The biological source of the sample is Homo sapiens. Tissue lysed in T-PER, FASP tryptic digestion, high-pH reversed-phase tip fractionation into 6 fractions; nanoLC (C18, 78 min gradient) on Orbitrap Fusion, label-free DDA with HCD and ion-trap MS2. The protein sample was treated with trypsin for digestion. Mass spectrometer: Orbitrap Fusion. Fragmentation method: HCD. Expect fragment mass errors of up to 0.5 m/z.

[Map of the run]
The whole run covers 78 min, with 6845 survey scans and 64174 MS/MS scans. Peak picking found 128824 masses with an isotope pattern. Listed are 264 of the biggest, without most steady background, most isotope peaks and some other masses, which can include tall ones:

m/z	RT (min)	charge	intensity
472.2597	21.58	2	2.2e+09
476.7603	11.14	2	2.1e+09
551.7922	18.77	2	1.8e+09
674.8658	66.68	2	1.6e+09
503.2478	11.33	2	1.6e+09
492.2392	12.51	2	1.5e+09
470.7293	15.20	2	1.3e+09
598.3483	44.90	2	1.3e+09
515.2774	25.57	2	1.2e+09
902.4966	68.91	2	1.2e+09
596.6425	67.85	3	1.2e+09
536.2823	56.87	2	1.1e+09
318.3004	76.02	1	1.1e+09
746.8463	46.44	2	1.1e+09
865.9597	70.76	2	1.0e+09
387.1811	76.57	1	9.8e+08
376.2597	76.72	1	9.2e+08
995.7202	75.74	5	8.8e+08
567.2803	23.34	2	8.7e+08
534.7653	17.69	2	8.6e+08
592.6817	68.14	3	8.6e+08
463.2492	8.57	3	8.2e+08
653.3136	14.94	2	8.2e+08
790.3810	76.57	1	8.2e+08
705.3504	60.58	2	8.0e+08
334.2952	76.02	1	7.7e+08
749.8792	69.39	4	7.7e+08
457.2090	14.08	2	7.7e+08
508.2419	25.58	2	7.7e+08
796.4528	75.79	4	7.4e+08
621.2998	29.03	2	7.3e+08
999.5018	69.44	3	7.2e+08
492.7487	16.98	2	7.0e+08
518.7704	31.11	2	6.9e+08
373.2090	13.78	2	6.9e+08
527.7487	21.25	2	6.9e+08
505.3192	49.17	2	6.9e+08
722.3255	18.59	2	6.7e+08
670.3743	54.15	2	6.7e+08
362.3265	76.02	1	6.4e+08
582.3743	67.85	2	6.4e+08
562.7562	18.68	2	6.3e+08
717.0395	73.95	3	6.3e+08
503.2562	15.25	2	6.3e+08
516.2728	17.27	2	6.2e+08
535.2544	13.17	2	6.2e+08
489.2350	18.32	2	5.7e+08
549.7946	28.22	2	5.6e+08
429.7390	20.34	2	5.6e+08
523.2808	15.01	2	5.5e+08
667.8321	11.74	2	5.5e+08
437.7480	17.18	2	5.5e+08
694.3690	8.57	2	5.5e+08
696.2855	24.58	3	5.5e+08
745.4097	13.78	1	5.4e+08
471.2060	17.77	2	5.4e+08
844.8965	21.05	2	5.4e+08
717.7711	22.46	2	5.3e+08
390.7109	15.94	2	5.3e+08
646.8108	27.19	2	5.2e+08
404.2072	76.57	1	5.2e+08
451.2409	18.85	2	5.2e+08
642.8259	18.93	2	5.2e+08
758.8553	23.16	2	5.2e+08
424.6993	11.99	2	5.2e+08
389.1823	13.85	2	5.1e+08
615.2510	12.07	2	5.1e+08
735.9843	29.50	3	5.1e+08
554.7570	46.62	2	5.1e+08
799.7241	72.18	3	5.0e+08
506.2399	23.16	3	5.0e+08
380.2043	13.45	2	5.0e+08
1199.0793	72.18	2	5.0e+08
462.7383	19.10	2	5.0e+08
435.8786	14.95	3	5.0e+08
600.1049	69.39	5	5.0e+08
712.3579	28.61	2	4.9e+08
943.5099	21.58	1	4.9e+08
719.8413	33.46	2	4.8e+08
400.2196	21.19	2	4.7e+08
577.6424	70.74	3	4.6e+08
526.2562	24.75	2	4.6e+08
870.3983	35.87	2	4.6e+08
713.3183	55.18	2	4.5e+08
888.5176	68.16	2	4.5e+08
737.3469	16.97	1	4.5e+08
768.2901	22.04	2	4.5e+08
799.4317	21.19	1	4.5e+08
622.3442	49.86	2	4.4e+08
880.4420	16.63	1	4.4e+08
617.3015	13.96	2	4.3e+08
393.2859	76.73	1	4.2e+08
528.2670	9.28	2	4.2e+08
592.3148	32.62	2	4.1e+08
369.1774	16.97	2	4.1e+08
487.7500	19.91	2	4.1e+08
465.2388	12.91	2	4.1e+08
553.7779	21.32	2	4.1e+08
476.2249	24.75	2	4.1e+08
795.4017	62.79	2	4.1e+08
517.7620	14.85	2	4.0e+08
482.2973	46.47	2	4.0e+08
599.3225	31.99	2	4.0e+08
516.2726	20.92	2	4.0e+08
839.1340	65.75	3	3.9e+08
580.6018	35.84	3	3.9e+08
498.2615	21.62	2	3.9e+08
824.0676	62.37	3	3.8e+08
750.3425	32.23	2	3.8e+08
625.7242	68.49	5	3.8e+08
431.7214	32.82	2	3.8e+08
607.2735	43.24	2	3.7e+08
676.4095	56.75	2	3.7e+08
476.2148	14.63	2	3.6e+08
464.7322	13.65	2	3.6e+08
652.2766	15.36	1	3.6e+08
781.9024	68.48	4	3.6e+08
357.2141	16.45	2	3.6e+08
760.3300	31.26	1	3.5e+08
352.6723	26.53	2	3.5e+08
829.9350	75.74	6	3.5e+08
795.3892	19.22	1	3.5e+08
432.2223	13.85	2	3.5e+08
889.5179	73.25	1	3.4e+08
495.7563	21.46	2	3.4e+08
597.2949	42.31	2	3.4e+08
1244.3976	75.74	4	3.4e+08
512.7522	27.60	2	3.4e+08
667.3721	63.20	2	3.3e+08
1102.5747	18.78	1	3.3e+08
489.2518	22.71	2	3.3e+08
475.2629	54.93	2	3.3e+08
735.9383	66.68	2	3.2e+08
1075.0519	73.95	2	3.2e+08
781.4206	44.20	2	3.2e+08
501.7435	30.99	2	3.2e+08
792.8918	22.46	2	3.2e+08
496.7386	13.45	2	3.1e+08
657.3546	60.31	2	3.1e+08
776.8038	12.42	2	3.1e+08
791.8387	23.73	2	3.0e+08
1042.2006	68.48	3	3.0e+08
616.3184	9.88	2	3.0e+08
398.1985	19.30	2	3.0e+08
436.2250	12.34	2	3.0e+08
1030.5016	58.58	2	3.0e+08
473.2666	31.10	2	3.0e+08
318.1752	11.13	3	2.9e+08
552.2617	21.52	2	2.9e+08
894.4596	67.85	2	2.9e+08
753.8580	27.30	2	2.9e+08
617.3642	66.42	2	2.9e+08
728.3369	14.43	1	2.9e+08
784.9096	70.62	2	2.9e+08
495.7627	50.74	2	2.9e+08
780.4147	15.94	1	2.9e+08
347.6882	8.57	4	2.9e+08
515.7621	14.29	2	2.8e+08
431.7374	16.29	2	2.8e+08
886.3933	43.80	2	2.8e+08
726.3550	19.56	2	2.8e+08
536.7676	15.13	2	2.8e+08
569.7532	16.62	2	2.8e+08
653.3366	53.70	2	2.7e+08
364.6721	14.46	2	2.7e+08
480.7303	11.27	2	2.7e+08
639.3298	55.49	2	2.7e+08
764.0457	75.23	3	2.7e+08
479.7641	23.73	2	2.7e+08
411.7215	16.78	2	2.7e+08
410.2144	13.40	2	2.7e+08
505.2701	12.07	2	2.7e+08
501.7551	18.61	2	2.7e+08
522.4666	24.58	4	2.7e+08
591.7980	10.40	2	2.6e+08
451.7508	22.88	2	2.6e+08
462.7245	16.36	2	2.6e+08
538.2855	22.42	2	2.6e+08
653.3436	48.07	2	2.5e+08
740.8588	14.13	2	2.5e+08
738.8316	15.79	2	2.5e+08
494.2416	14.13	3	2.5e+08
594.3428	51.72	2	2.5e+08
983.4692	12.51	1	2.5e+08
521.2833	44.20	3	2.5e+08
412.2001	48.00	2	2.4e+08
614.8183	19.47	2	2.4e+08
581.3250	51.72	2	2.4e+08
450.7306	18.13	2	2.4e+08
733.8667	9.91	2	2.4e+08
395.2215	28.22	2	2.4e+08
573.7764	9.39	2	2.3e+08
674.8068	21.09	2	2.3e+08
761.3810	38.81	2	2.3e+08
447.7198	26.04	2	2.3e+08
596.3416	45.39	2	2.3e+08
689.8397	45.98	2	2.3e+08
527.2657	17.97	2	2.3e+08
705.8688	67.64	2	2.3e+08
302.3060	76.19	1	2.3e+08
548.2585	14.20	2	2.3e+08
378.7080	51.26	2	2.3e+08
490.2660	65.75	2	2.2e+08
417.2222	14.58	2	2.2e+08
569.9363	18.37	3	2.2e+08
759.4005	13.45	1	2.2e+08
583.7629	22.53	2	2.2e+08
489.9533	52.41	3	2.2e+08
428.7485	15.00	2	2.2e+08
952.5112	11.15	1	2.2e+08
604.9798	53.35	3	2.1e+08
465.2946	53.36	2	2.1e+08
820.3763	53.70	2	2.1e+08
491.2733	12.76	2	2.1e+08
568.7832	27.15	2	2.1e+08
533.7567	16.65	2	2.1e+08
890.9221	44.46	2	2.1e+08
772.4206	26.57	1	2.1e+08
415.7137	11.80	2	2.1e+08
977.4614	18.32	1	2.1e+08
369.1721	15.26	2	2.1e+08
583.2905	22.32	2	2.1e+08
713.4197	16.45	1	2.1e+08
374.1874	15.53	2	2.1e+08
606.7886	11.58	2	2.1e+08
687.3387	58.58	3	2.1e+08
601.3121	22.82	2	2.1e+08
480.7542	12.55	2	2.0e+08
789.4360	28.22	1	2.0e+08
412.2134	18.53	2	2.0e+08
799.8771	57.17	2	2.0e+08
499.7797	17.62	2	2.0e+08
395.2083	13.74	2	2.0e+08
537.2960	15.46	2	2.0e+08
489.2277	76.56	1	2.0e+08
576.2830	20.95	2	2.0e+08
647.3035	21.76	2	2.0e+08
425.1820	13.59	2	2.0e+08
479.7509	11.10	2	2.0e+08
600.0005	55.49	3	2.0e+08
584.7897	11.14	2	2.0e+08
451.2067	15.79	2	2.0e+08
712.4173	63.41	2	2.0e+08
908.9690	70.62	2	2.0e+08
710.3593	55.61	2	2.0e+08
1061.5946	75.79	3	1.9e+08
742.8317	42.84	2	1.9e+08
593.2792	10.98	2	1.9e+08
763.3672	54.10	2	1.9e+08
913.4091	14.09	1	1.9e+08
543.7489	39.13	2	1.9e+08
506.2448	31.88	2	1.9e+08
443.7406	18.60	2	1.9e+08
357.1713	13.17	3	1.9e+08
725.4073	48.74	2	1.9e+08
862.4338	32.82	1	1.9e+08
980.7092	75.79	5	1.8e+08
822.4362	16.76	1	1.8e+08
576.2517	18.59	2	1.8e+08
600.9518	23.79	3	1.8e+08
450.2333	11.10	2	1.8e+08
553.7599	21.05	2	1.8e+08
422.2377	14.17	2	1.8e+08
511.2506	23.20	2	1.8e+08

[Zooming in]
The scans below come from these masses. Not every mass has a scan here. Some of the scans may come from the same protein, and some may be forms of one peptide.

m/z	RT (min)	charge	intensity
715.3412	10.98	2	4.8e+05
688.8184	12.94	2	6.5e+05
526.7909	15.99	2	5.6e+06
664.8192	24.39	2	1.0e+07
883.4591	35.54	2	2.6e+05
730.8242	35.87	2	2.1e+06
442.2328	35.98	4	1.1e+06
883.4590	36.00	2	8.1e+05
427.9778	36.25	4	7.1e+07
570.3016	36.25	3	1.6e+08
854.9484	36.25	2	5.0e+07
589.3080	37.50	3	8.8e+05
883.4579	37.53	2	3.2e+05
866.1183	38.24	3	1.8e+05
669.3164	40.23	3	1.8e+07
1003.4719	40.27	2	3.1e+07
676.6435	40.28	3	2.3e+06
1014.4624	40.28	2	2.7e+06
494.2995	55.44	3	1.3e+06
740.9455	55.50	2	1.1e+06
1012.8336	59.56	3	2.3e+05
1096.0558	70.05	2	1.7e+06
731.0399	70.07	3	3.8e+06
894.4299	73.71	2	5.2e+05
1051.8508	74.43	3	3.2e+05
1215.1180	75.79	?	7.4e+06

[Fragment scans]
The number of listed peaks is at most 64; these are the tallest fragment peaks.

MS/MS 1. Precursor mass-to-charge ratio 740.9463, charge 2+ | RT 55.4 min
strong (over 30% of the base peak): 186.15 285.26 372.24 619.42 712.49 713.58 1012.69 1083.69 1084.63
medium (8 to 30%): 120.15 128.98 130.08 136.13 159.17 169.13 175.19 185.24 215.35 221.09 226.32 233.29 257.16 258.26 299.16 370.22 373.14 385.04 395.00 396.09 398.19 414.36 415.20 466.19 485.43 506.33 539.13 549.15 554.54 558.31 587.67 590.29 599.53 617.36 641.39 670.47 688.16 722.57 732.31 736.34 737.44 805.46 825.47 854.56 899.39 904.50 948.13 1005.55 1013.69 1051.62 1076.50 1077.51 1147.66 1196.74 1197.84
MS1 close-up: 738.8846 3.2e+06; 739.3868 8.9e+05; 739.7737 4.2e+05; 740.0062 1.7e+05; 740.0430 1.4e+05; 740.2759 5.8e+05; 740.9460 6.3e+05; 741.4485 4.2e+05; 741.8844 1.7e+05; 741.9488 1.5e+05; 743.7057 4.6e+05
Peaks accounted for: 372.24 (y3), 485.43 (y4), 670.47 (y5), 854.56 (y7), 1012.69 (y9), 1083.69 (y10), 1196.74 (y11), 186.15 (b2), 285.26 (b3), 398.19 (b4), 130.08 (y1-NH3), 169.13 (b2-NH3), 370.22 (a4), 712.49 (a8), 257.16 (a3 or y2-H2O), 373.14 (y3 iso1), 1013.69 (y9 iso1), 1084.63 (y10 iso1)
What it could be:
- ANVIASALAK(cam)IPQK (confidence 90%)
From: UDP-glucuronosyltransferase 2B4 (UGT2B4, P06133)

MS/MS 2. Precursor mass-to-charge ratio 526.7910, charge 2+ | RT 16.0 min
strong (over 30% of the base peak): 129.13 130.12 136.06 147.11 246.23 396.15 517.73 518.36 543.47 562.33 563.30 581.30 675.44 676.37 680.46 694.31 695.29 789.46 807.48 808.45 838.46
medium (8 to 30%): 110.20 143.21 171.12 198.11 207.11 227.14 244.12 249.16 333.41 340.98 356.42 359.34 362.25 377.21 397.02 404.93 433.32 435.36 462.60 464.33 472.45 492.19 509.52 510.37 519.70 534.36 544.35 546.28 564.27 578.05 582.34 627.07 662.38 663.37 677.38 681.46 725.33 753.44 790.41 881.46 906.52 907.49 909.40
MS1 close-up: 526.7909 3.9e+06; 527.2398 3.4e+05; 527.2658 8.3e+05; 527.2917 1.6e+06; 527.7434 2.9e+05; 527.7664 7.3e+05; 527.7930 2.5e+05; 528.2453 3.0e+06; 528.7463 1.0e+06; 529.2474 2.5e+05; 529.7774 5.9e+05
Peaks accounted for: 147.11 (y1), 246.23 (y2), 359.34 (y3), 472.45 (y4), 543.47 (y5), 680.46 (y6), 340.98 (y6^2), 404.93 (y7^2), 581.30 (b5), 694.31 (b6), 807.48 (b7), 906.52 (b8), 129.13 (y1-H2O), 227.14 (b2-H2O), 492.19 (b4-H2O), 676.37 (b6-H2O), 789.46 (b7-H2O), 517.73 (parent-H2O^2), 110.20 (immonium H), 582.34 (b5 iso1), 677.38 (b6-H2O iso1), 695.29 (b6 iso1)
What it could be:
- EDQHALLVK (confidence 99%)
From: E3 UFM1-protein ligase 1 (UFL1, O94874)

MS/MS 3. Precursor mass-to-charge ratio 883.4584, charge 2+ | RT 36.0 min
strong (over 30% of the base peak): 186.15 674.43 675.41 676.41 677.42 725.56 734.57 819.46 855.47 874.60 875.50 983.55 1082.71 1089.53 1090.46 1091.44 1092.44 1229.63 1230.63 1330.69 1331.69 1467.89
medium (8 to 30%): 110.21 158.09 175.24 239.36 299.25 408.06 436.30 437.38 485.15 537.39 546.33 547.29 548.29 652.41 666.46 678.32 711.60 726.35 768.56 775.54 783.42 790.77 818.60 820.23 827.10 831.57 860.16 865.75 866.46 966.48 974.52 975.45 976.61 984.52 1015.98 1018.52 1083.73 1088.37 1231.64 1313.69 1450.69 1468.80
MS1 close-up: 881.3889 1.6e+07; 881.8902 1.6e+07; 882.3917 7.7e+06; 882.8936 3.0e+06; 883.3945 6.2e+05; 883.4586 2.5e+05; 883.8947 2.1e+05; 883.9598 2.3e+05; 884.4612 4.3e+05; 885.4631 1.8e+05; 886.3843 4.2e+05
Peaks accounted for: 175.24 (y1), 711.60 (y6), 768.56 (y7), 855.47 (y8), 983.55 (y9), 1082.71 (y10), 1229.63 (y11), 1330.69 (y12), 1467.89 (y13), 734.57 (y13^2), 186.15 (b2), 299.25 (b3), 436.30 (b4), 537.39 (b5), 783.42 (b7), 966.48 (y9-NH3), 1313.69 (y12-NH3), 1450.69 (y13-NH3), 666.46 (b6-H2O), 158.09 (a2 or y1-NH3), 725.56 (b13^2 or y13-H2O^2), 874.60 (parent-H2O^2), 110.21 (immonium H), 984.52 (y9 iso1), 1083.73 (y10 iso1), 1230.63 (y11 iso1), 1331.69 (y12 iso1), 1468.80 (y13 iso1)
What it could be:
- NAIHTFVQSGSH(cam)LAAR (confidence 70%)
From: Catalase (CAT, P04040), if the peptide is right

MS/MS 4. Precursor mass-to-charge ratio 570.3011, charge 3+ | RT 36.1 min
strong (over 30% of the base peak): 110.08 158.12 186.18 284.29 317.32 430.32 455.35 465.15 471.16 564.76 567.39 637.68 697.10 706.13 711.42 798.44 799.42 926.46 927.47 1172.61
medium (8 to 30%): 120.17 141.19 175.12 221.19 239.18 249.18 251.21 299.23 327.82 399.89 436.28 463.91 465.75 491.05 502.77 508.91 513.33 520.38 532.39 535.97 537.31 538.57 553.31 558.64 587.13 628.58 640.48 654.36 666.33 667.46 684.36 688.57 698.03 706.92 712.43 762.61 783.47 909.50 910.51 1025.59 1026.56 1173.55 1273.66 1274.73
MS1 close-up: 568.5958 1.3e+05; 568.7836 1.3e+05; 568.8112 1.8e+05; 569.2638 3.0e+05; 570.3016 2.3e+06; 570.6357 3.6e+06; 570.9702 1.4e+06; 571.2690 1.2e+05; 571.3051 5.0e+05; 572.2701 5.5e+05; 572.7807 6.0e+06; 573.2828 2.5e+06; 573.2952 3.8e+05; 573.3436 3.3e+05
Peaks accounted for: 175.12 (y1), 317.32 (y3), 430.32 (y4), 567.39 (y5), 284.29 (y5^2), 654.36 (y6), 327.82 (y6^2), 711.42 (y7), 798.44 (y8), 399.89 (y8^2), 926.46 (y9), 463.91 (y9^2), 1025.59 (y10), 513.33 (y10^2), 1172.61 (y11), 587.13 (y11^2), 1273.66 (y12), 637.68 (y12^2), 706.13 (y13^2), 471.16 (y13^3), 762.61 (y14^2), 508.91 (y14^3), 532.39 (y15^3), 186.18 (b2), 299.23 (b3), 436.28 (b4), 537.31 (b5), 684.36 (b6), 783.47 (b7), 640.48 (b12^2), 697.10 (b13^2), 909.50 (y9-NH3), 666.33 (b6-H2O), 158.12 (a2), 110.08 (immonium H), 120.17 (immonium F), 712.43 (y7 iso1), 799.42 (y8 iso1), 910.51 (y9-NH3 iso1), 927.47 (y9 iso1), 1026.56 (y10 iso1), 1173.55 (y11 iso1), 1274.73 (y12 iso1)
What it could be:
- NAIHTFVQSGSHLAAR (confidence 99%)
From: Catalase (CAT, P04040)

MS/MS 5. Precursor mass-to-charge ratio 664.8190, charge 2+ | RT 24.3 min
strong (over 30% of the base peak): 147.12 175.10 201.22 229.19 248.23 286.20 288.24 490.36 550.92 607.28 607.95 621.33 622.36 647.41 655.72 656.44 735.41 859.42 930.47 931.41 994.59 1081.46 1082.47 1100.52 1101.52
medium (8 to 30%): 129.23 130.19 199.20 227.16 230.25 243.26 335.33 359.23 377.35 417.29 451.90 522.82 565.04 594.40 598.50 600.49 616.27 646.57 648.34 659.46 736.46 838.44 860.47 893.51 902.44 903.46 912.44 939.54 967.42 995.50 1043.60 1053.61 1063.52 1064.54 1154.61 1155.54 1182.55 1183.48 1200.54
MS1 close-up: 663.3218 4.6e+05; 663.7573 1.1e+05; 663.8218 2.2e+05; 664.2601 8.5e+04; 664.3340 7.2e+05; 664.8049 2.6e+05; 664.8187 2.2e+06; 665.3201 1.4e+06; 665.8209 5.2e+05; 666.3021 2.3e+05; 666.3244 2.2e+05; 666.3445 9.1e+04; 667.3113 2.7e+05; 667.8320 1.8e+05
Peaks accounted for: 147.12 (y1), 248.23 (y2), 335.33 (y3), 594.40 (y6), 859.42 (y8), 930.47 (y9), 1043.60 (y10), 1100.52 (y11), 550.92 (y11^2), 607.28 (y12^2), 229.19 (b2), 286.20 (b3), 735.41 (b7), 893.51 (b9), 994.59 (b10), 1081.46 (b11), 1182.55 (b12), 129.23 (y1-H2O), 912.44 (y9-H2O), 1063.52 (b11-H2O), 1064.54 (b11-NH3), 201.22 (a2), 1154.61 (a12), 598.50 (b6 or y12-H2O^2), 655.72 (parent-H2O^2), 736.46 (b7 iso1), 860.47 (y8 iso1), 931.41 (y9 iso1), 995.50 (b10 iso1), 1082.47 (b11 iso1), 1183.48 (b12 iso1)
What it could be:
- DLGLAQDSATSTK, carrying a sodium ion in place of a proton (+21.982 Da) at an undetermined site (confidence 90%)
From: 3-hydroxyisobutyrate dehydrogenase, mitochondrial (HIBADH, P31937)

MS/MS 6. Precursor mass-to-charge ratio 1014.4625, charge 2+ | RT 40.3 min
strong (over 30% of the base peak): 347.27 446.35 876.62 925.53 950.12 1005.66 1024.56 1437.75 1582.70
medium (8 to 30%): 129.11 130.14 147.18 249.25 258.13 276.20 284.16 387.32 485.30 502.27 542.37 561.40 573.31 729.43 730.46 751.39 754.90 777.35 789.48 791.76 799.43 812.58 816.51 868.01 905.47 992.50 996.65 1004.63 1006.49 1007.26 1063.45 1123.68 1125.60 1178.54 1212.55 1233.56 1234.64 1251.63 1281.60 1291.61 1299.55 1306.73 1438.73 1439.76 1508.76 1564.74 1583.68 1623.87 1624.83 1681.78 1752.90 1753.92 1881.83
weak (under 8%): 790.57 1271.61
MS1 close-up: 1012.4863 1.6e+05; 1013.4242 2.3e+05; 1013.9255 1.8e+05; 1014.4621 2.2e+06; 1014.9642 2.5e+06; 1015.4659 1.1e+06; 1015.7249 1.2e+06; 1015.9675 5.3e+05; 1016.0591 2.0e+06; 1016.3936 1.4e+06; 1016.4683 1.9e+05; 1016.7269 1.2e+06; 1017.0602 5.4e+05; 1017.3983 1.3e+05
Peaks accounted for: no assignments
What it could be: unknown

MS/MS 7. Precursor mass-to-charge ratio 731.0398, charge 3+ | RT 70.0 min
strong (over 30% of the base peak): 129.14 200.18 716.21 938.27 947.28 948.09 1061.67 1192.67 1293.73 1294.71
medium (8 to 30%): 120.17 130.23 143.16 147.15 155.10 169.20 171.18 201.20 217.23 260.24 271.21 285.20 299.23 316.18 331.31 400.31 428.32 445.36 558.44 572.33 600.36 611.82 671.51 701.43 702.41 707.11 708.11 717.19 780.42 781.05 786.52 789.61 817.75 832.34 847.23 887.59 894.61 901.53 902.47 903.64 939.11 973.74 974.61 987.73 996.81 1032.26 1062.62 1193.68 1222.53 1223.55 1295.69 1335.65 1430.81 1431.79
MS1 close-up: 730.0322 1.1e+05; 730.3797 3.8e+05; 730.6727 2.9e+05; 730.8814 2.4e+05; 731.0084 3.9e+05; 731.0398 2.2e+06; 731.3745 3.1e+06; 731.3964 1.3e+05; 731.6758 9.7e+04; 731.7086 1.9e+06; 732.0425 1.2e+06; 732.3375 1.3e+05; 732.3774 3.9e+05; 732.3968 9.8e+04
Peaks accounted for: 147.15 (y1), 260.24 (y2), 331.31 (y3), 445.36 (y4), 558.44 (y5), 671.51 (y6), 786.52 (y7), 887.59 (y8), 974.61 (y9), 1061.67 (y10), 1192.67 (y11), 1293.73 (y12), 1430.81 (y13), 716.21 (y13^2), 789.61 (y14^2), 847.23 (y15^2), 903.64 (y16^2), 947.28 (y17^2), 996.81 (y18^2), 1032.26 (y19^2), 129.14 (b2), 200.18 (b3), 299.23 (b4), 817.75 (b16^2), 428.32 (y4-NH3), 707.11 (y13-H2O^2), 780.42 (y14-H2O^2), 894.61 (y16-H2O^2), 938.27 (y17-H2O^2), 987.73 (y18-H2O^2), 600.36 (b12-H2O^2), 271.21 (a4), 120.17 (immonium F), 1062.62 (y10 iso1), 1193.68 (y11 iso1), 1294.71 (y12 iso1), 1431.79 (y13 iso1)
What it could be:
- GAAVSLDFHTMSSTDLLNALK (confidence 99%)
From: UDP-glucuronosyltransferase 2B4 (UGT2B4, P06133)

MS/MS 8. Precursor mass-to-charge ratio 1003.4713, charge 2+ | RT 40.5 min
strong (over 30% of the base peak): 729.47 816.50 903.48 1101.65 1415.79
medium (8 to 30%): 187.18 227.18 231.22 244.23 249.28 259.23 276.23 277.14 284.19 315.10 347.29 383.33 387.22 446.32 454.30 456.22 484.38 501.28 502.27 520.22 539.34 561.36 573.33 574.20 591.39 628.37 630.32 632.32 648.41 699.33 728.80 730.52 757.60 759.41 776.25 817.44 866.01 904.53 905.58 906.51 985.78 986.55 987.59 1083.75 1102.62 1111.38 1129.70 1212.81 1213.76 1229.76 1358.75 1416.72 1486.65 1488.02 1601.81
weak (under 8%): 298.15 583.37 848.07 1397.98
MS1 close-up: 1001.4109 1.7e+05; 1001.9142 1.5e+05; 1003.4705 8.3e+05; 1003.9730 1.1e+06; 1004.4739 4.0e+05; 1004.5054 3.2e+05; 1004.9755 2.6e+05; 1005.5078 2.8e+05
Peaks accounted for: 276.23 (y2), 347.29 (y3), 446.32 (y4), 561.36 (y5), 632.32 (y6), 729.47 (y7), 816.50 (y8), 903.48 (y9), 1101.65 (y11), 1229.76 (y12), 1358.75 (y13), 1415.79 (y14), 1601.81 (y16), 520.22 (b4), 591.39 (b5), 648.41 (b6), 387.22 (b3-H2O), 502.27 (b4-H2O), 573.33 (b5-H2O), 630.32 (b6-H2O), 759.41 (b7-H2O), 986.55 (b9-H2O), 987.59 (b9-NH3), 249.28 (a2), 259.23 (b2-H2O or y2-NH3), 730.52 (y7 iso1), 817.44 (y8 iso1), 904.53 (y9 iso1), 1102.62 (y11 iso1), 1416.72 (y14 iso1)
What it could be:
- EFQDAGEQVVSSPADVAEK (confidence 99%)
From: 3-hydroxyisobutyrate dehydrogenase, mitochondrial (HIBADH, P31937)

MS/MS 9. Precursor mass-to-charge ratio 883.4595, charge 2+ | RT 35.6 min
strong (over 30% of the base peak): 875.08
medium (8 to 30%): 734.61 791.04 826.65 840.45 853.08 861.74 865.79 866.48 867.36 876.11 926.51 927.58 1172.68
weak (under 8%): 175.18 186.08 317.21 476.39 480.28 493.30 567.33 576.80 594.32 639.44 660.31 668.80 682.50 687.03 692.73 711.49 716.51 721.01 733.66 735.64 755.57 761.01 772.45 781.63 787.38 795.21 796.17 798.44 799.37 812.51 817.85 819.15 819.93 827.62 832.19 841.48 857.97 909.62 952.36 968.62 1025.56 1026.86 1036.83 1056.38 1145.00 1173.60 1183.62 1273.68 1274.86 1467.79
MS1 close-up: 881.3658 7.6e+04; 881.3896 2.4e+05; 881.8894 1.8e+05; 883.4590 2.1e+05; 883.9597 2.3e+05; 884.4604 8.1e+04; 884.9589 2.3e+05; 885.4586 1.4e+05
Relative to scan 4, the neutral mass is about 57.02 Da heavier. Recurring here: that scan's y3, y5, y7, y8, y9, y10, y11 and y12. Moved by the same mass, divided by the ion's charge: scan 4's b4 to 493.30, b5 to 594.32, b7 to 840.45, y13^2 to 734.61, y14^2 to 791.04.
Peaks accounted for: 175.18 (y1), 317.21 (y3), 567.33 (y5), 711.49 (y7), 798.44 (y8), 926.51 (y9), 1025.56 (y10), 1172.68 (y11), 1273.68 (y12), 1467.79 (y13), 734.61 (y13^2), 791.04 (y14^2), 826.65 (y15^2), 186.08 (b2), 493.30 (b4), 594.32 (b5), 840.45 (b7), 968.62 (b8), 812.51 (a7), 841.48 (b7 iso1), 927.58 (y9 iso1), 1173.60 (y11 iso1), 1274.86 (y12 iso1)
What it could be:
- NAIH(cam)TFVQSGSHLAAR (confidence 90%)
From: Catalase (CAT, P04040)

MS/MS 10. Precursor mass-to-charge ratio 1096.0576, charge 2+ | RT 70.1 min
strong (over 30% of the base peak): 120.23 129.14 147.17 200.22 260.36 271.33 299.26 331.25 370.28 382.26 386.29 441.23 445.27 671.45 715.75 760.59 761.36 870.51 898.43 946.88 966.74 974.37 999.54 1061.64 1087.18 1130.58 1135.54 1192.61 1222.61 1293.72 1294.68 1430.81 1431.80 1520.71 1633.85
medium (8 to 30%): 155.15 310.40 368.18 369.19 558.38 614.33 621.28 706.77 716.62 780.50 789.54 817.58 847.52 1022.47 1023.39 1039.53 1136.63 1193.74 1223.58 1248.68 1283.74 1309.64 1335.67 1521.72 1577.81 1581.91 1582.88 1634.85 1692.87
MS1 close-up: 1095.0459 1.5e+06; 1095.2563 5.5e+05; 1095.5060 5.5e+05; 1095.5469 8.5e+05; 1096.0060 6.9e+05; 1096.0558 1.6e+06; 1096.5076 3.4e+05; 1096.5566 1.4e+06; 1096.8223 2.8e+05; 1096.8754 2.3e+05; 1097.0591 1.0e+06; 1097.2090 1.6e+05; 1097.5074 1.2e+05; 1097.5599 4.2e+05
The same neutral mass as scan 7, in a different charge state and at about the same time. Recurring here: scan 7's y5, y6, y10, y11, y12, y13, y14^2 and y17^2.
Peaks accounted for: 147.17 (y1), 260.36 (y2), 331.25 (y3), 445.27 (y4), 558.38 (y5), 671.45 (y6), 1061.64 (y10), 1192.61 (y11), 1293.72 (y12), 1430.81 (y13), 1577.81 (y14), 789.54 (y14^2), 1692.87 (y15), 946.88 (y17^2), 129.14 (b2), 200.22 (b3), 299.26 (b4), 386.29 (b5), 614.33 (b7), 898.43 (b9), 999.54 (b10), 1130.58 (b11), 1520.71 (b15), 1633.85 (b16), 817.58 (b16^2), 966.74 (b19^2), 780.50 (y14-H2O^2), 368.18 (b5-H2O), 369.19 (b5-NH3), 870.51 (a9 or y8-NH3), 1087.18 (parent-H2O^2), 120.23 (immonium F), 1193.74 (y11 iso1), 1294.68 (y12 iso1), 1431.80 (y13 iso1), 1521.72 (b15 iso1), 1634.85 (b16 iso1)
What it could be:
- GAAVSLDFHTMSSTDLLNALK (confidence 99%)
From: UDP-glucuronosyltransferase 2B4 (UGT2B4, P06133)

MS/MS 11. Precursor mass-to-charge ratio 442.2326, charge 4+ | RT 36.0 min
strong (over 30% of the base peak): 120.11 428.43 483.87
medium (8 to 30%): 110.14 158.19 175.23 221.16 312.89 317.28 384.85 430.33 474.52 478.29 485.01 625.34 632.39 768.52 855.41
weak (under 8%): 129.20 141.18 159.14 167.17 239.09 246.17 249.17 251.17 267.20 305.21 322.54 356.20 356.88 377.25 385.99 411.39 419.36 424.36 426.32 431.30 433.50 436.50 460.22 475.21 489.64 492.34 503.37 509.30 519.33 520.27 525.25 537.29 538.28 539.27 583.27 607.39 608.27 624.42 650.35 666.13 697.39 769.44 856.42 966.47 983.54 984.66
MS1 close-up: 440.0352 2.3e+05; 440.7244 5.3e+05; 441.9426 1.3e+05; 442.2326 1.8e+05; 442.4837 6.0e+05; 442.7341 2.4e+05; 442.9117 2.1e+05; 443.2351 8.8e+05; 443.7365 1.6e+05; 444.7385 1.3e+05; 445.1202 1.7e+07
Compared with scan 4, this peptide measures about 57.02 Da heavier. Recurring here: that scan's b5, y1, y3 and y4. Moved by the same mass, divided by the ion's charge: that scan's y5 to 624.42, y5^2 to 312.89, y7 to 768.52, y8 to 855.41, y8^2 to 428.43.
Peaks accounted for: 175.23 (y1), 246.17 (y2), 317.28 (y3), 430.33 (y4), 624.42 (y5), 312.89 (y5^2), 768.52 (y7), 384.85 (y7^2), 855.41 (y8), 428.43 (y8^2), 983.54 (y9), 492.34 (y9^2), 666.13 (y12^2), 537.29 (b5), 158.19 (a2 or y1-NH3), 110.14 (immonium H), 120.11 (immonium F), 431.30 (y4 iso1), 769.44 (y7 iso1), 856.42 (y8 iso1), 984.66 (y9 iso1)
What it could be:
- NAIHTFVQSGSH(cam)LAAR (confidence 90%)
From: Catalase (CAT, P04040)

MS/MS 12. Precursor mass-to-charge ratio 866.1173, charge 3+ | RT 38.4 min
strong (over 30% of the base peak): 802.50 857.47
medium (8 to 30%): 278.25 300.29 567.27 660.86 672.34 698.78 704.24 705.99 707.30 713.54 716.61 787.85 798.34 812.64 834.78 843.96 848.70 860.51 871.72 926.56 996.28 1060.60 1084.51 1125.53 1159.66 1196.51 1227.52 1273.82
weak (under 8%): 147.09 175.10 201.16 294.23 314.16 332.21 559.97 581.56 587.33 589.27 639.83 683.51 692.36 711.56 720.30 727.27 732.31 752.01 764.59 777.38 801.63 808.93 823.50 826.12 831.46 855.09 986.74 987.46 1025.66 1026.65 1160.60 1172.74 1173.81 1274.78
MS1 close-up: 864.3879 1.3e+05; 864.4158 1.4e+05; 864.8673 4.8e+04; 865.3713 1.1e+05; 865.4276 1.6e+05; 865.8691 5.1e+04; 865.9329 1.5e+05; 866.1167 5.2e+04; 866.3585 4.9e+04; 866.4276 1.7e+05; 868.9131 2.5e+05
Relative to scan 9, the neutral mass is about 830.43 Da heavier. Recurring here: scan 9's y1, y5, y7, y9, y10, y11 and y12.
Peaks accounted for: 175.10 (y1), 567.27 (y5), 711.56 (y7), 926.56 (y9), 1025.66 (y10), 1172.74 (y11), 1273.82 (y12), 705.99 (y13^2), 855.09 (y16^2), 996.28 (y18^2), 707.30 (y19^3), 278.25 (b2), 1084.51 (b19^2), 300.29 (y3-NH3), 332.21 (b3-NH3), 589.27 (b5-NH3), 798.34 (y15^2 or y8), 802.50 (b22-H2O^3 or b22-NH3^3), 1274.78 (y12 iso1)
What it could be:
- YNAEKPK(cam)NAIHTFVQSGSHLAAR (confidence 65%)
From: Catalase (CAT, P04040), if the peptide is right

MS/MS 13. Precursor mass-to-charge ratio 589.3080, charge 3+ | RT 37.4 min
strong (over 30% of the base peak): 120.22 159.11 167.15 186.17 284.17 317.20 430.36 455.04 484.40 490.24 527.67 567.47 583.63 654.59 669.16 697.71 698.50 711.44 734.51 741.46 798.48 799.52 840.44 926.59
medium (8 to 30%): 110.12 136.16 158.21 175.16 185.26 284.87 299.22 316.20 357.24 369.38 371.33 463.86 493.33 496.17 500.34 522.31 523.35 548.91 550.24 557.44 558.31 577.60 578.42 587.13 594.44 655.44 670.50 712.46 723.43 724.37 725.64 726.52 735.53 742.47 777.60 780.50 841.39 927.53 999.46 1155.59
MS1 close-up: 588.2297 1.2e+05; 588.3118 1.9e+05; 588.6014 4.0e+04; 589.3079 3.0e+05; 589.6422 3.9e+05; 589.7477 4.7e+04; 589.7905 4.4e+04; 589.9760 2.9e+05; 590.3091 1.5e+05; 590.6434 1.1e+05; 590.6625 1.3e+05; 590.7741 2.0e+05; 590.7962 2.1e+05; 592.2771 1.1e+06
The same neutral mass as scan 11, at another charge. A modification may sit on another residue here, which would move the fragments between the two sites. Recurring here: that scan's y1, y3 and y4.
Peaks accounted for: 175.16 (y1), 317.20 (y3), 430.36 (y4), 567.47 (y5), 654.59 (y6), 711.44 (y7), 798.48 (y8), 926.59 (y9), 463.86 (y9^2), 587.13 (y11^2), 734.51 (y13^2), 490.24 (y13^3), 186.17 (b2), 299.22 (b3), 493.33 (b4), 594.44 (b5), 741.46 (b6), 371.33 (b6^2), 840.44 (b7), 669.16 (b12^2), 780.50 (y8-H2O), 723.43 (b6-H2O), 158.21 (a2 or y1-NH3), 725.64 (b13^2 or y13-H2O^2), 583.63 (parent-H2O^3), 110.12 (immonium H), 120.22 (immonium F), 655.44 (y6 iso1), 712.46 (y7 iso1), 742.47 (b6 iso1), 799.52 (y8 iso1), 841.39 (b7 iso1), 927.53 (y9 iso1)
What it could be:
- NAIH(cam)TFVQSGSHLAAR (confidence 90%)
From: Catalase (CAT, P04040)

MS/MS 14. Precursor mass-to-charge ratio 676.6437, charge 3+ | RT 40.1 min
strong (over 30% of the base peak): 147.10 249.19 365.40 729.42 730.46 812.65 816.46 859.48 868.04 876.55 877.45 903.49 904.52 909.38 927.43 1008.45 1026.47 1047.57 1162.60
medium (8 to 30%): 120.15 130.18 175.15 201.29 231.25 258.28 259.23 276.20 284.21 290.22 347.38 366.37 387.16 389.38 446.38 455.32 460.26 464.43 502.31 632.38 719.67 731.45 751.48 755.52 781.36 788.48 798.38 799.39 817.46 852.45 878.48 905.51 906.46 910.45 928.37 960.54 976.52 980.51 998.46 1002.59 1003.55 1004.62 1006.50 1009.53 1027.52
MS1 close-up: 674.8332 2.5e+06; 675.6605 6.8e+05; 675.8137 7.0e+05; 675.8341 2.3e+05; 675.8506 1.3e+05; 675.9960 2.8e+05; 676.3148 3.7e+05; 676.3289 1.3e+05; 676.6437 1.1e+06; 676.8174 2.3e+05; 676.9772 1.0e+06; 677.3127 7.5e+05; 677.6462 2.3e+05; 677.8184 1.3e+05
Relative to scan 8, this peptide measures about 21.98 Da heavier. Recurring here: that scan's y2, y3, y4, y6, y7, y8 and y9.
Peaks accounted for: 147.10 (y1), 276.20 (y2), 347.38 (y3), 446.38 (y4), 632.38 (y6), 729.42 (y7), 365.40 (y7^2), 816.46 (y8), 903.49 (y9), 1002.59 (y10), 719.67 (y14^2), 812.65 (y16^2), 876.55 (y17^2), 927.43 (b8), 1026.47 (b9), 387.16 (b3-H2O), 781.36 (b7-H2O), 909.38 (b8-H2O), 1008.45 (b9-H2O), 249.19 (a2), 259.23 (b2-H2O or y2-NH3), 799.39 (b7 or y8-NH3), 120.15 (immonium F), 730.46 (y7 iso1), 904.52 (y9 iso1), 910.45 (b8-H2O iso1), 928.37 (b8 iso1), 1003.55 (y10 iso1), 1009.53 (b9-H2O iso1), 1027.52 (b9 iso1)
What it could be:
- EFQDAGEQVVSSPADVAEK with a sodium ion in place of a proton (+21.982 Da) (unlocalised) (confidence 90%)
From: 3-hydroxyisobutyrate dehydrogenase, mitochondrial (HIBADH, P31937)

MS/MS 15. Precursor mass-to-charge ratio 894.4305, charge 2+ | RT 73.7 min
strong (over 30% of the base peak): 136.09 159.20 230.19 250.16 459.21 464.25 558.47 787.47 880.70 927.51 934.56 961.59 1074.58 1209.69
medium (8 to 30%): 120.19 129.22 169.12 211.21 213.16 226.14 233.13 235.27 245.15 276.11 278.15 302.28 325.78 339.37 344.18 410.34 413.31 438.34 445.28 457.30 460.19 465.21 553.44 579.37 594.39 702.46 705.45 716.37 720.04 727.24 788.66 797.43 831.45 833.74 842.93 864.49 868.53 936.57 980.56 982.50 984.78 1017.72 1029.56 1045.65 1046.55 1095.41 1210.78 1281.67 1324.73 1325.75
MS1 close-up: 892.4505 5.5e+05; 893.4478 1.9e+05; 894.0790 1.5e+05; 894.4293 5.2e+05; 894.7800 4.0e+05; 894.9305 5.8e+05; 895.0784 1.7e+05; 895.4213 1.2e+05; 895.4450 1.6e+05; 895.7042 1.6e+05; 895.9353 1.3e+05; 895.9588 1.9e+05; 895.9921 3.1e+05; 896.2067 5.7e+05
Peaks accounted for: 230.19 (y2), 553.44 (y5), 787.47 (y7), 934.56 (y8), 1209.69 (y10), 1324.73 (y11), 278.15 (b2), 464.25 (b3), 579.37 (b4), 213.16 (y2-NH3), 438.34 (y4-H2O), 250.16 (a2), 120.19 (immonium F), 136.09 (immonium Y), 159.20 (immonium W), 788.66 (y7 iso1), 1210.78 (y10 iso1)
What it could be:
- NYWDFQFPHPLLPN (confidence 99%)
From: UDP-glucuronosyltransferase 2B4 (UGT2B4, P06133)

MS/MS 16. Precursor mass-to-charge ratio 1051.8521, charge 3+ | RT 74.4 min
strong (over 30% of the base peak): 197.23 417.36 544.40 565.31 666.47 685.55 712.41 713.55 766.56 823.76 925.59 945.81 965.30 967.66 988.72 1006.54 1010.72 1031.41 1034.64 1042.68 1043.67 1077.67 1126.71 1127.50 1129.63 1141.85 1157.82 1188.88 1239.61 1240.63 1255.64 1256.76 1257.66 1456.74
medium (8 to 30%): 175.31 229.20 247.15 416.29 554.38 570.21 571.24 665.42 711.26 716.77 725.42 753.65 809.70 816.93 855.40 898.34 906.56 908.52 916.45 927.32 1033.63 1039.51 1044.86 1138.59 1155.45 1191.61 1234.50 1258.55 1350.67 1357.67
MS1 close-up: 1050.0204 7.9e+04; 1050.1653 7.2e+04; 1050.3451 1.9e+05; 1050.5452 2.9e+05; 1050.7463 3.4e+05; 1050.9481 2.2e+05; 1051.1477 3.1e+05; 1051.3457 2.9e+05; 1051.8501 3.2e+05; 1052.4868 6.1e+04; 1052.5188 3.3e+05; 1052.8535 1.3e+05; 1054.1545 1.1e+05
Peaks accounted for: 175.31 (y1), 417.36 (y3), 665.42 (y5), 1039.51 (y8), 1126.71 (y9), 1239.61 (y10), 565.31 (b6), 712.41 (b7), 906.56 (b9), 1255.64 (b12), 1350.67 (y11-H2O), 1138.59 (b11-H2O), 197.23 (a2), 1240.63 (y10 iso1), 1256.76 (b12 iso1)
What it could be:
- HSGGLLFPPSYVPVVM(ox)SELSDQMTFIER picked at isotope +1 (confidence 80%)
- HSGGLLFPPSYVPVVM(ox)SELSDQ(deam)MTFIER (confidence 10%)
The extra dalton could be deamidation or an isotope peak.
From: UDP-glucuronosyltransferase 2B4 (UGT2B4, P06133)

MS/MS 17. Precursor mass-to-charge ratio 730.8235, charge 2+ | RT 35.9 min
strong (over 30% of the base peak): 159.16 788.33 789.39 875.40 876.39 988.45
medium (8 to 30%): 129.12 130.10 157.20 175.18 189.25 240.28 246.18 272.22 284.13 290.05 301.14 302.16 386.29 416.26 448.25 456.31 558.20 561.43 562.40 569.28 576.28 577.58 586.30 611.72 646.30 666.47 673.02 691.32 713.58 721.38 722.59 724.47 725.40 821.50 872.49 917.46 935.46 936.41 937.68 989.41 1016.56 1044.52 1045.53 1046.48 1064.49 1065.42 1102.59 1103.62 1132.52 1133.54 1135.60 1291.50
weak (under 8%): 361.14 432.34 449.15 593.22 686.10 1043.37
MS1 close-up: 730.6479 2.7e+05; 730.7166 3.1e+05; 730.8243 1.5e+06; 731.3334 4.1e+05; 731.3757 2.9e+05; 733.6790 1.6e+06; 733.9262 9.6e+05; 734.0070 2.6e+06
Peaks accounted for: 175.18 (y1), 576.28 (y5), 691.32 (y6), 788.33 (y7), 875.40 (y8), 988.45 (y9), 1102.59 (y10), 586.30 (b5), 157.20 (y1-H2O), 569.28 (b5-NH3), 558.20 (a5 or y5-H2O), 159.16 (immonium W), 789.39 (y7 iso1), 876.39 (y8 iso1), 989.41 (y9 iso1), 1103.62 (y10 iso1)
What it could be:
- GDWNLSPDAENSR (confidence 99%)
From: D-aspartate oxidase (DDO, Q99489)

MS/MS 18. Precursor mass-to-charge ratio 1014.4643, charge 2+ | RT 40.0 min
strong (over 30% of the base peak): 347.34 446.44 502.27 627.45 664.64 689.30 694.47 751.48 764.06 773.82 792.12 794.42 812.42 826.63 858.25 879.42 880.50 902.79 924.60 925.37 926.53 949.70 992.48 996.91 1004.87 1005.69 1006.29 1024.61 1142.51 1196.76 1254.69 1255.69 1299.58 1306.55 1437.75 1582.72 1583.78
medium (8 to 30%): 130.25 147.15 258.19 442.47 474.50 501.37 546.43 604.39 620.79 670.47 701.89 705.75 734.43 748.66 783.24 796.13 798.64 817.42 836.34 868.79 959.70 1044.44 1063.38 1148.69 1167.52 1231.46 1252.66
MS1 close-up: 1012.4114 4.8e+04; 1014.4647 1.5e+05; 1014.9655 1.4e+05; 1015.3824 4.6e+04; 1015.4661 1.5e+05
Same neutral mass as scan 14, at another charge and at about the same time. A modification may sit on another residue here, which would move the fragments between the two sites. Shared peaks include that scan's y1, y3, y4 and y16^2.
Peaks accounted for: 147.15 (y1), 347.34 (y3), 446.44 (y4), 751.48 (y7), 925.37 (y9), 1024.61 (y10), 1437.75 (y14), 812.42 (y16^2), 1582.72 (b15), 130.25 (y1-NH3), 258.19 (y2-H2O), 734.43 (y7-NH3), 502.27 (b4-H2O), 1005.69 (parent-H2O^2), 926.53 (y9 iso1), 1583.78 (b15 iso1)
What it could be:
- EFQDAGEQVVSSPADVAEK with a sodium ion in place of a proton (+21.982 Da); the site is not settled (confidence 90%)
From: 3-hydroxyisobutyrate dehydrogenase, mitochondrial (HIBADH, P31937)

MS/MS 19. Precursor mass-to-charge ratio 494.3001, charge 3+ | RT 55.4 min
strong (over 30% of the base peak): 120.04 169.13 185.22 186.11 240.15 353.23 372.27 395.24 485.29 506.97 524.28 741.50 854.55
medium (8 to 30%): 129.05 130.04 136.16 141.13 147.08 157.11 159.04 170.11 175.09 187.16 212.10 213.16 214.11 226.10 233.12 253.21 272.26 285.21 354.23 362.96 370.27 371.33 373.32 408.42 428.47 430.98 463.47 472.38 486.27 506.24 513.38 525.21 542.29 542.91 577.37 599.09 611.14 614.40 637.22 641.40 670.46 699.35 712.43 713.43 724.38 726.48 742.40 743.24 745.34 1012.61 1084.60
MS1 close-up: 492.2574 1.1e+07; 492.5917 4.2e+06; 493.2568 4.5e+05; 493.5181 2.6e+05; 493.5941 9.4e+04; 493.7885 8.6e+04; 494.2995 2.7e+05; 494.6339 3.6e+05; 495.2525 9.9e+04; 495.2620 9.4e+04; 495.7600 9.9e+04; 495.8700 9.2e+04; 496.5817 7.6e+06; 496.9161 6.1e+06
Same neutral mass as scan 1, in a different charge state and at about the same time. Recurring here: scan 1's b2, b3, y3, y4, y5, y7 and y9.
Peaks accounted for: 147.08 (y1), 372.27 (y3), 485.29 (y4), 670.46 (y5), 741.50 (y6), 854.55 (y7), 463.47 (y8^2), 1012.61 (y9), 506.97 (y9^2), 542.29 (y10^2), 599.09 (y11^2), 186.11 (b2), 285.21 (b3), 370.27 (a4), 373.32 (y3 iso1), 486.27 (y4 iso1), 742.40 (y6 iso1)
What it could be:
- ANVIASALAK(cam)IPQK (confidence 90%)
From: UDP-glucuronosyltransferase 2B4 (UGT2B4, P06133)

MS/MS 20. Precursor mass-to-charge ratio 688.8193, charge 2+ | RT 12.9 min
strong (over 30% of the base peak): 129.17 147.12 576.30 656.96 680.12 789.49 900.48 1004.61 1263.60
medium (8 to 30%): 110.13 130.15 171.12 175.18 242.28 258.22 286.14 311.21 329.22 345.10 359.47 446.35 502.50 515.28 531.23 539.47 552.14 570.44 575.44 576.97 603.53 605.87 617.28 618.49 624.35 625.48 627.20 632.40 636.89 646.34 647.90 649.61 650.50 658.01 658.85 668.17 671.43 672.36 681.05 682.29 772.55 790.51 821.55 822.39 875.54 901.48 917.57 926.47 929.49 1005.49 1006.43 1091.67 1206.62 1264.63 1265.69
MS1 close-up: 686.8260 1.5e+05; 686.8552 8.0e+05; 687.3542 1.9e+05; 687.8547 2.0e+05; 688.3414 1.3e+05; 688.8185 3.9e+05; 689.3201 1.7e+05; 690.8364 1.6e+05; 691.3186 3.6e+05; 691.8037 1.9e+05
Peaks accounted for: 147.12 (y1), 502.50 (y4), 617.28 (y5), 789.49 (y7), 917.57 (y8), 1004.61 (y9), 1091.67 (y10), 1206.62 (y11), 1263.60 (y12), 632.40 (y12^2), 171.12 (b2), 286.14 (b3), 875.54 (b9), 129.17 (y1-H2O), 900.48 (y8-NH3), 570.44 (b6-H2O), 627.20 (b7-H2O), 345.10 (a4), 258.22 (a3 or y2-NH3), 680.12 (parent-H2O^2), 790.51 (y7 iso1), 901.48 (y8-NH3 iso1), 1005.49 (y9 iso1), 1264.63 (y12 iso1)
What it could be:
- IGDSSQGDN(deam)NLQK (confidence 75%)
- IGDSSQGDNN(deam)LQK (confidence 15%)
- IGDSSQGDNNLQ(deam)K (confidence 10%)
Positional isomers that this scan does not fully resolve.
From: Ubiquitin-protein ligase E3A (UBE3A, Q05086)

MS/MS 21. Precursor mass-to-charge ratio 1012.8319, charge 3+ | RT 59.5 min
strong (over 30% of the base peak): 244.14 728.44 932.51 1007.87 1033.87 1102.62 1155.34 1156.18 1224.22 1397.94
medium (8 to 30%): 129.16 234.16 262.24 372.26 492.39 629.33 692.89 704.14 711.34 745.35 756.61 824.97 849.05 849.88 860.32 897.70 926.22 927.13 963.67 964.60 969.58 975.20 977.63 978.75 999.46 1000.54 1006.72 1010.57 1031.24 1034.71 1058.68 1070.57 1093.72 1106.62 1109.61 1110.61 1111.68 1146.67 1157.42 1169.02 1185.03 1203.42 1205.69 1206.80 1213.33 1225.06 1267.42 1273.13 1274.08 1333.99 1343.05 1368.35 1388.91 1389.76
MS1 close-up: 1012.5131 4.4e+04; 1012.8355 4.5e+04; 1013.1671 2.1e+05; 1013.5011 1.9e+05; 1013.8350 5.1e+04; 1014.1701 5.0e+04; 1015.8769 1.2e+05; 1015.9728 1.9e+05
Peaks accounted for: 244.14 (y2), 372.26 (y3), 977.63 (y8), 1205.69 (y10), 1389.76 (y12), 1106.62 (y19^2), 1155.34 (y20^2), 1273.13 (y22^2), 975.20 (y25^3), 262.24 (b2), 492.39 (b4), 728.44 (b6), 704.14 (b12^2), 860.32 (b15^2), 129.16 (y1-H2O), 711.34 (b6-NH3), 234.16 (a2)
What it could be:
- NFTEVHPDYGSHIQALLDKYNAEKPK, carrying a sodium ion in place of a proton (+21.982 Da) at an undetermined site (confidence 40%)
From: Catalase (CAT, P04040), if the peptide is right

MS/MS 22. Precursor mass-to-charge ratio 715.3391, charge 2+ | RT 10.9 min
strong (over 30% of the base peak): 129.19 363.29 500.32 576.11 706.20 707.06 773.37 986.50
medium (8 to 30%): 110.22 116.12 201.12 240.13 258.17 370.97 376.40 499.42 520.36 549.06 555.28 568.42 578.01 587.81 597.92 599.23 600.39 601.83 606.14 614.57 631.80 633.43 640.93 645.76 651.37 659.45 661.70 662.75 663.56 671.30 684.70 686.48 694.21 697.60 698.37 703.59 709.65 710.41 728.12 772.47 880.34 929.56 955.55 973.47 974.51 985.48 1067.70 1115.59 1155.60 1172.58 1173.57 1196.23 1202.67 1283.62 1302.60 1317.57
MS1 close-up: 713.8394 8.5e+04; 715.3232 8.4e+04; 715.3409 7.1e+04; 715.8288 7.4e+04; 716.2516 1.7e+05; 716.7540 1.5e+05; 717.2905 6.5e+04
Peaks accounted for: 363.29 (y3), 500.32 (y4), 973.47 (y8), 1172.58 (y10), 651.37 (y11^2), 258.17 (b2), 1283.62 (b11), 129.19 (y1-H2O), 710.41 (y6-NH3), 1155.60 (y10-NH3), 240.13 (b2-H2O), 555.28 (b5-NH3), 578.01 (b10^2 or y10-H2O^2), 706.20 (parent-H2O^2), 110.22 (immonium H), 1173.57 (y10 iso1)
What it could be:
- KEAQDMLNHSEK (confidence 99%)
From: Rho-associated protein kinase 1 (ROCK1, Q13464)

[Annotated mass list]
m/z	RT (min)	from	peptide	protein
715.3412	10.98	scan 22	KEAQDMLNHSEK	ROCK1
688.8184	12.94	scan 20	IGDSSQGDN(deam)NLQK (site uncertain)	UBE3A
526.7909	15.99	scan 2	EDQHALLVK	UFL1
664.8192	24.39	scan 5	DLGLAQDSATSTK with a sodium ion in place of a proton (+21.982 Da); the site is not settled	HIBADH
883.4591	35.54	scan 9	NAIH(cam)TFVQSGSHLAAR	CAT
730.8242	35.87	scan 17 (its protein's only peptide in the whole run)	GDWNLSPDAENSR	DDO (rests on one peptide)
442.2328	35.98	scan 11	NAIHTFVQSGSH(cam)LAAR	CAT
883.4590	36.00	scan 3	NAIHTFVQSGSH(cam)LAAR (uncertain)	CAT, if the peptide is right
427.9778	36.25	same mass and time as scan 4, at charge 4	NAIHTFVQSGSHLAAR	CAT
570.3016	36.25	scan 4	NAIHTFVQSGSHLAAR	CAT
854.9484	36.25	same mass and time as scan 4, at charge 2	NAIHTFVQSGSHLAAR	CAT
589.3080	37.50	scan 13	NAIH(cam)TFVQSGSHLAAR	CAT
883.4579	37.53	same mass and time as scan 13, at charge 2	NAIH(cam)TFVQSGSHLAAR	CAT
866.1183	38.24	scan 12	YNAEKPK(cam)NAIHTFVQSGSHLAAR (uncertain)	CAT, if the peptide is right
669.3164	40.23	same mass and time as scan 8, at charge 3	EFQDAGEQVVSSPADVAEK	HIBADH
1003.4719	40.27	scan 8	EFQDAGEQVVSSPADVAEK	HIBADH
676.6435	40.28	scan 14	EFQDAGEQVVSSPADVAEK + a sodium ion in place of a proton (+21.982 Da) (site open)	HIBADH
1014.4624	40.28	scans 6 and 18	EFQDAGEQVVSSPADVAEK plus a sodium ion in place of a proton (+21.982 Da), site not determined	HIBADH
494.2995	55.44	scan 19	ANVIASALAK(cam)IPQK	UGT2B4
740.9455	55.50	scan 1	ANVIASALAK(cam)IPQK	UGT2B4
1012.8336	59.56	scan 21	NFTEVHPDYGSHIQALLDKYNAEKPK with a sodium ion in place of a proton (+21.982 Da); the site is not settled (only a guess)	CAT, if the peptide is right
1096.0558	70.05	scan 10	GAAVSLDFHTMSSTDLLNALK	UGT2B4
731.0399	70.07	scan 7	GAAVSLDFHTMSSTDLLNALK	UGT2B4
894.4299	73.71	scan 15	NYWDFQFPHPLLPN	UGT2B4
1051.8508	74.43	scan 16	HSGGLLFPPSYVPVVM(ox)SELSDQMTFIER picked at isotope +1 (uncertain)	UGT2B4
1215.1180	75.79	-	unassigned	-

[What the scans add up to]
- Scans 1, 7, 10, 15, 16 and 19: 4 peptides of UDP-glucuronosyltransferase 2B4 (UGT2B4, P06133). These scans cover residues 183-210, 260-273, 321-334 and 410-430 of its 528 residues.
- Scans 5, 8, 14 and 18: 2 peptides of 3-hydroxyisobutyrate dehydrogenase, mitochondrial (HIBADH, P31937). These scans cover residues 77-95 and 285-297 of its 336 residues.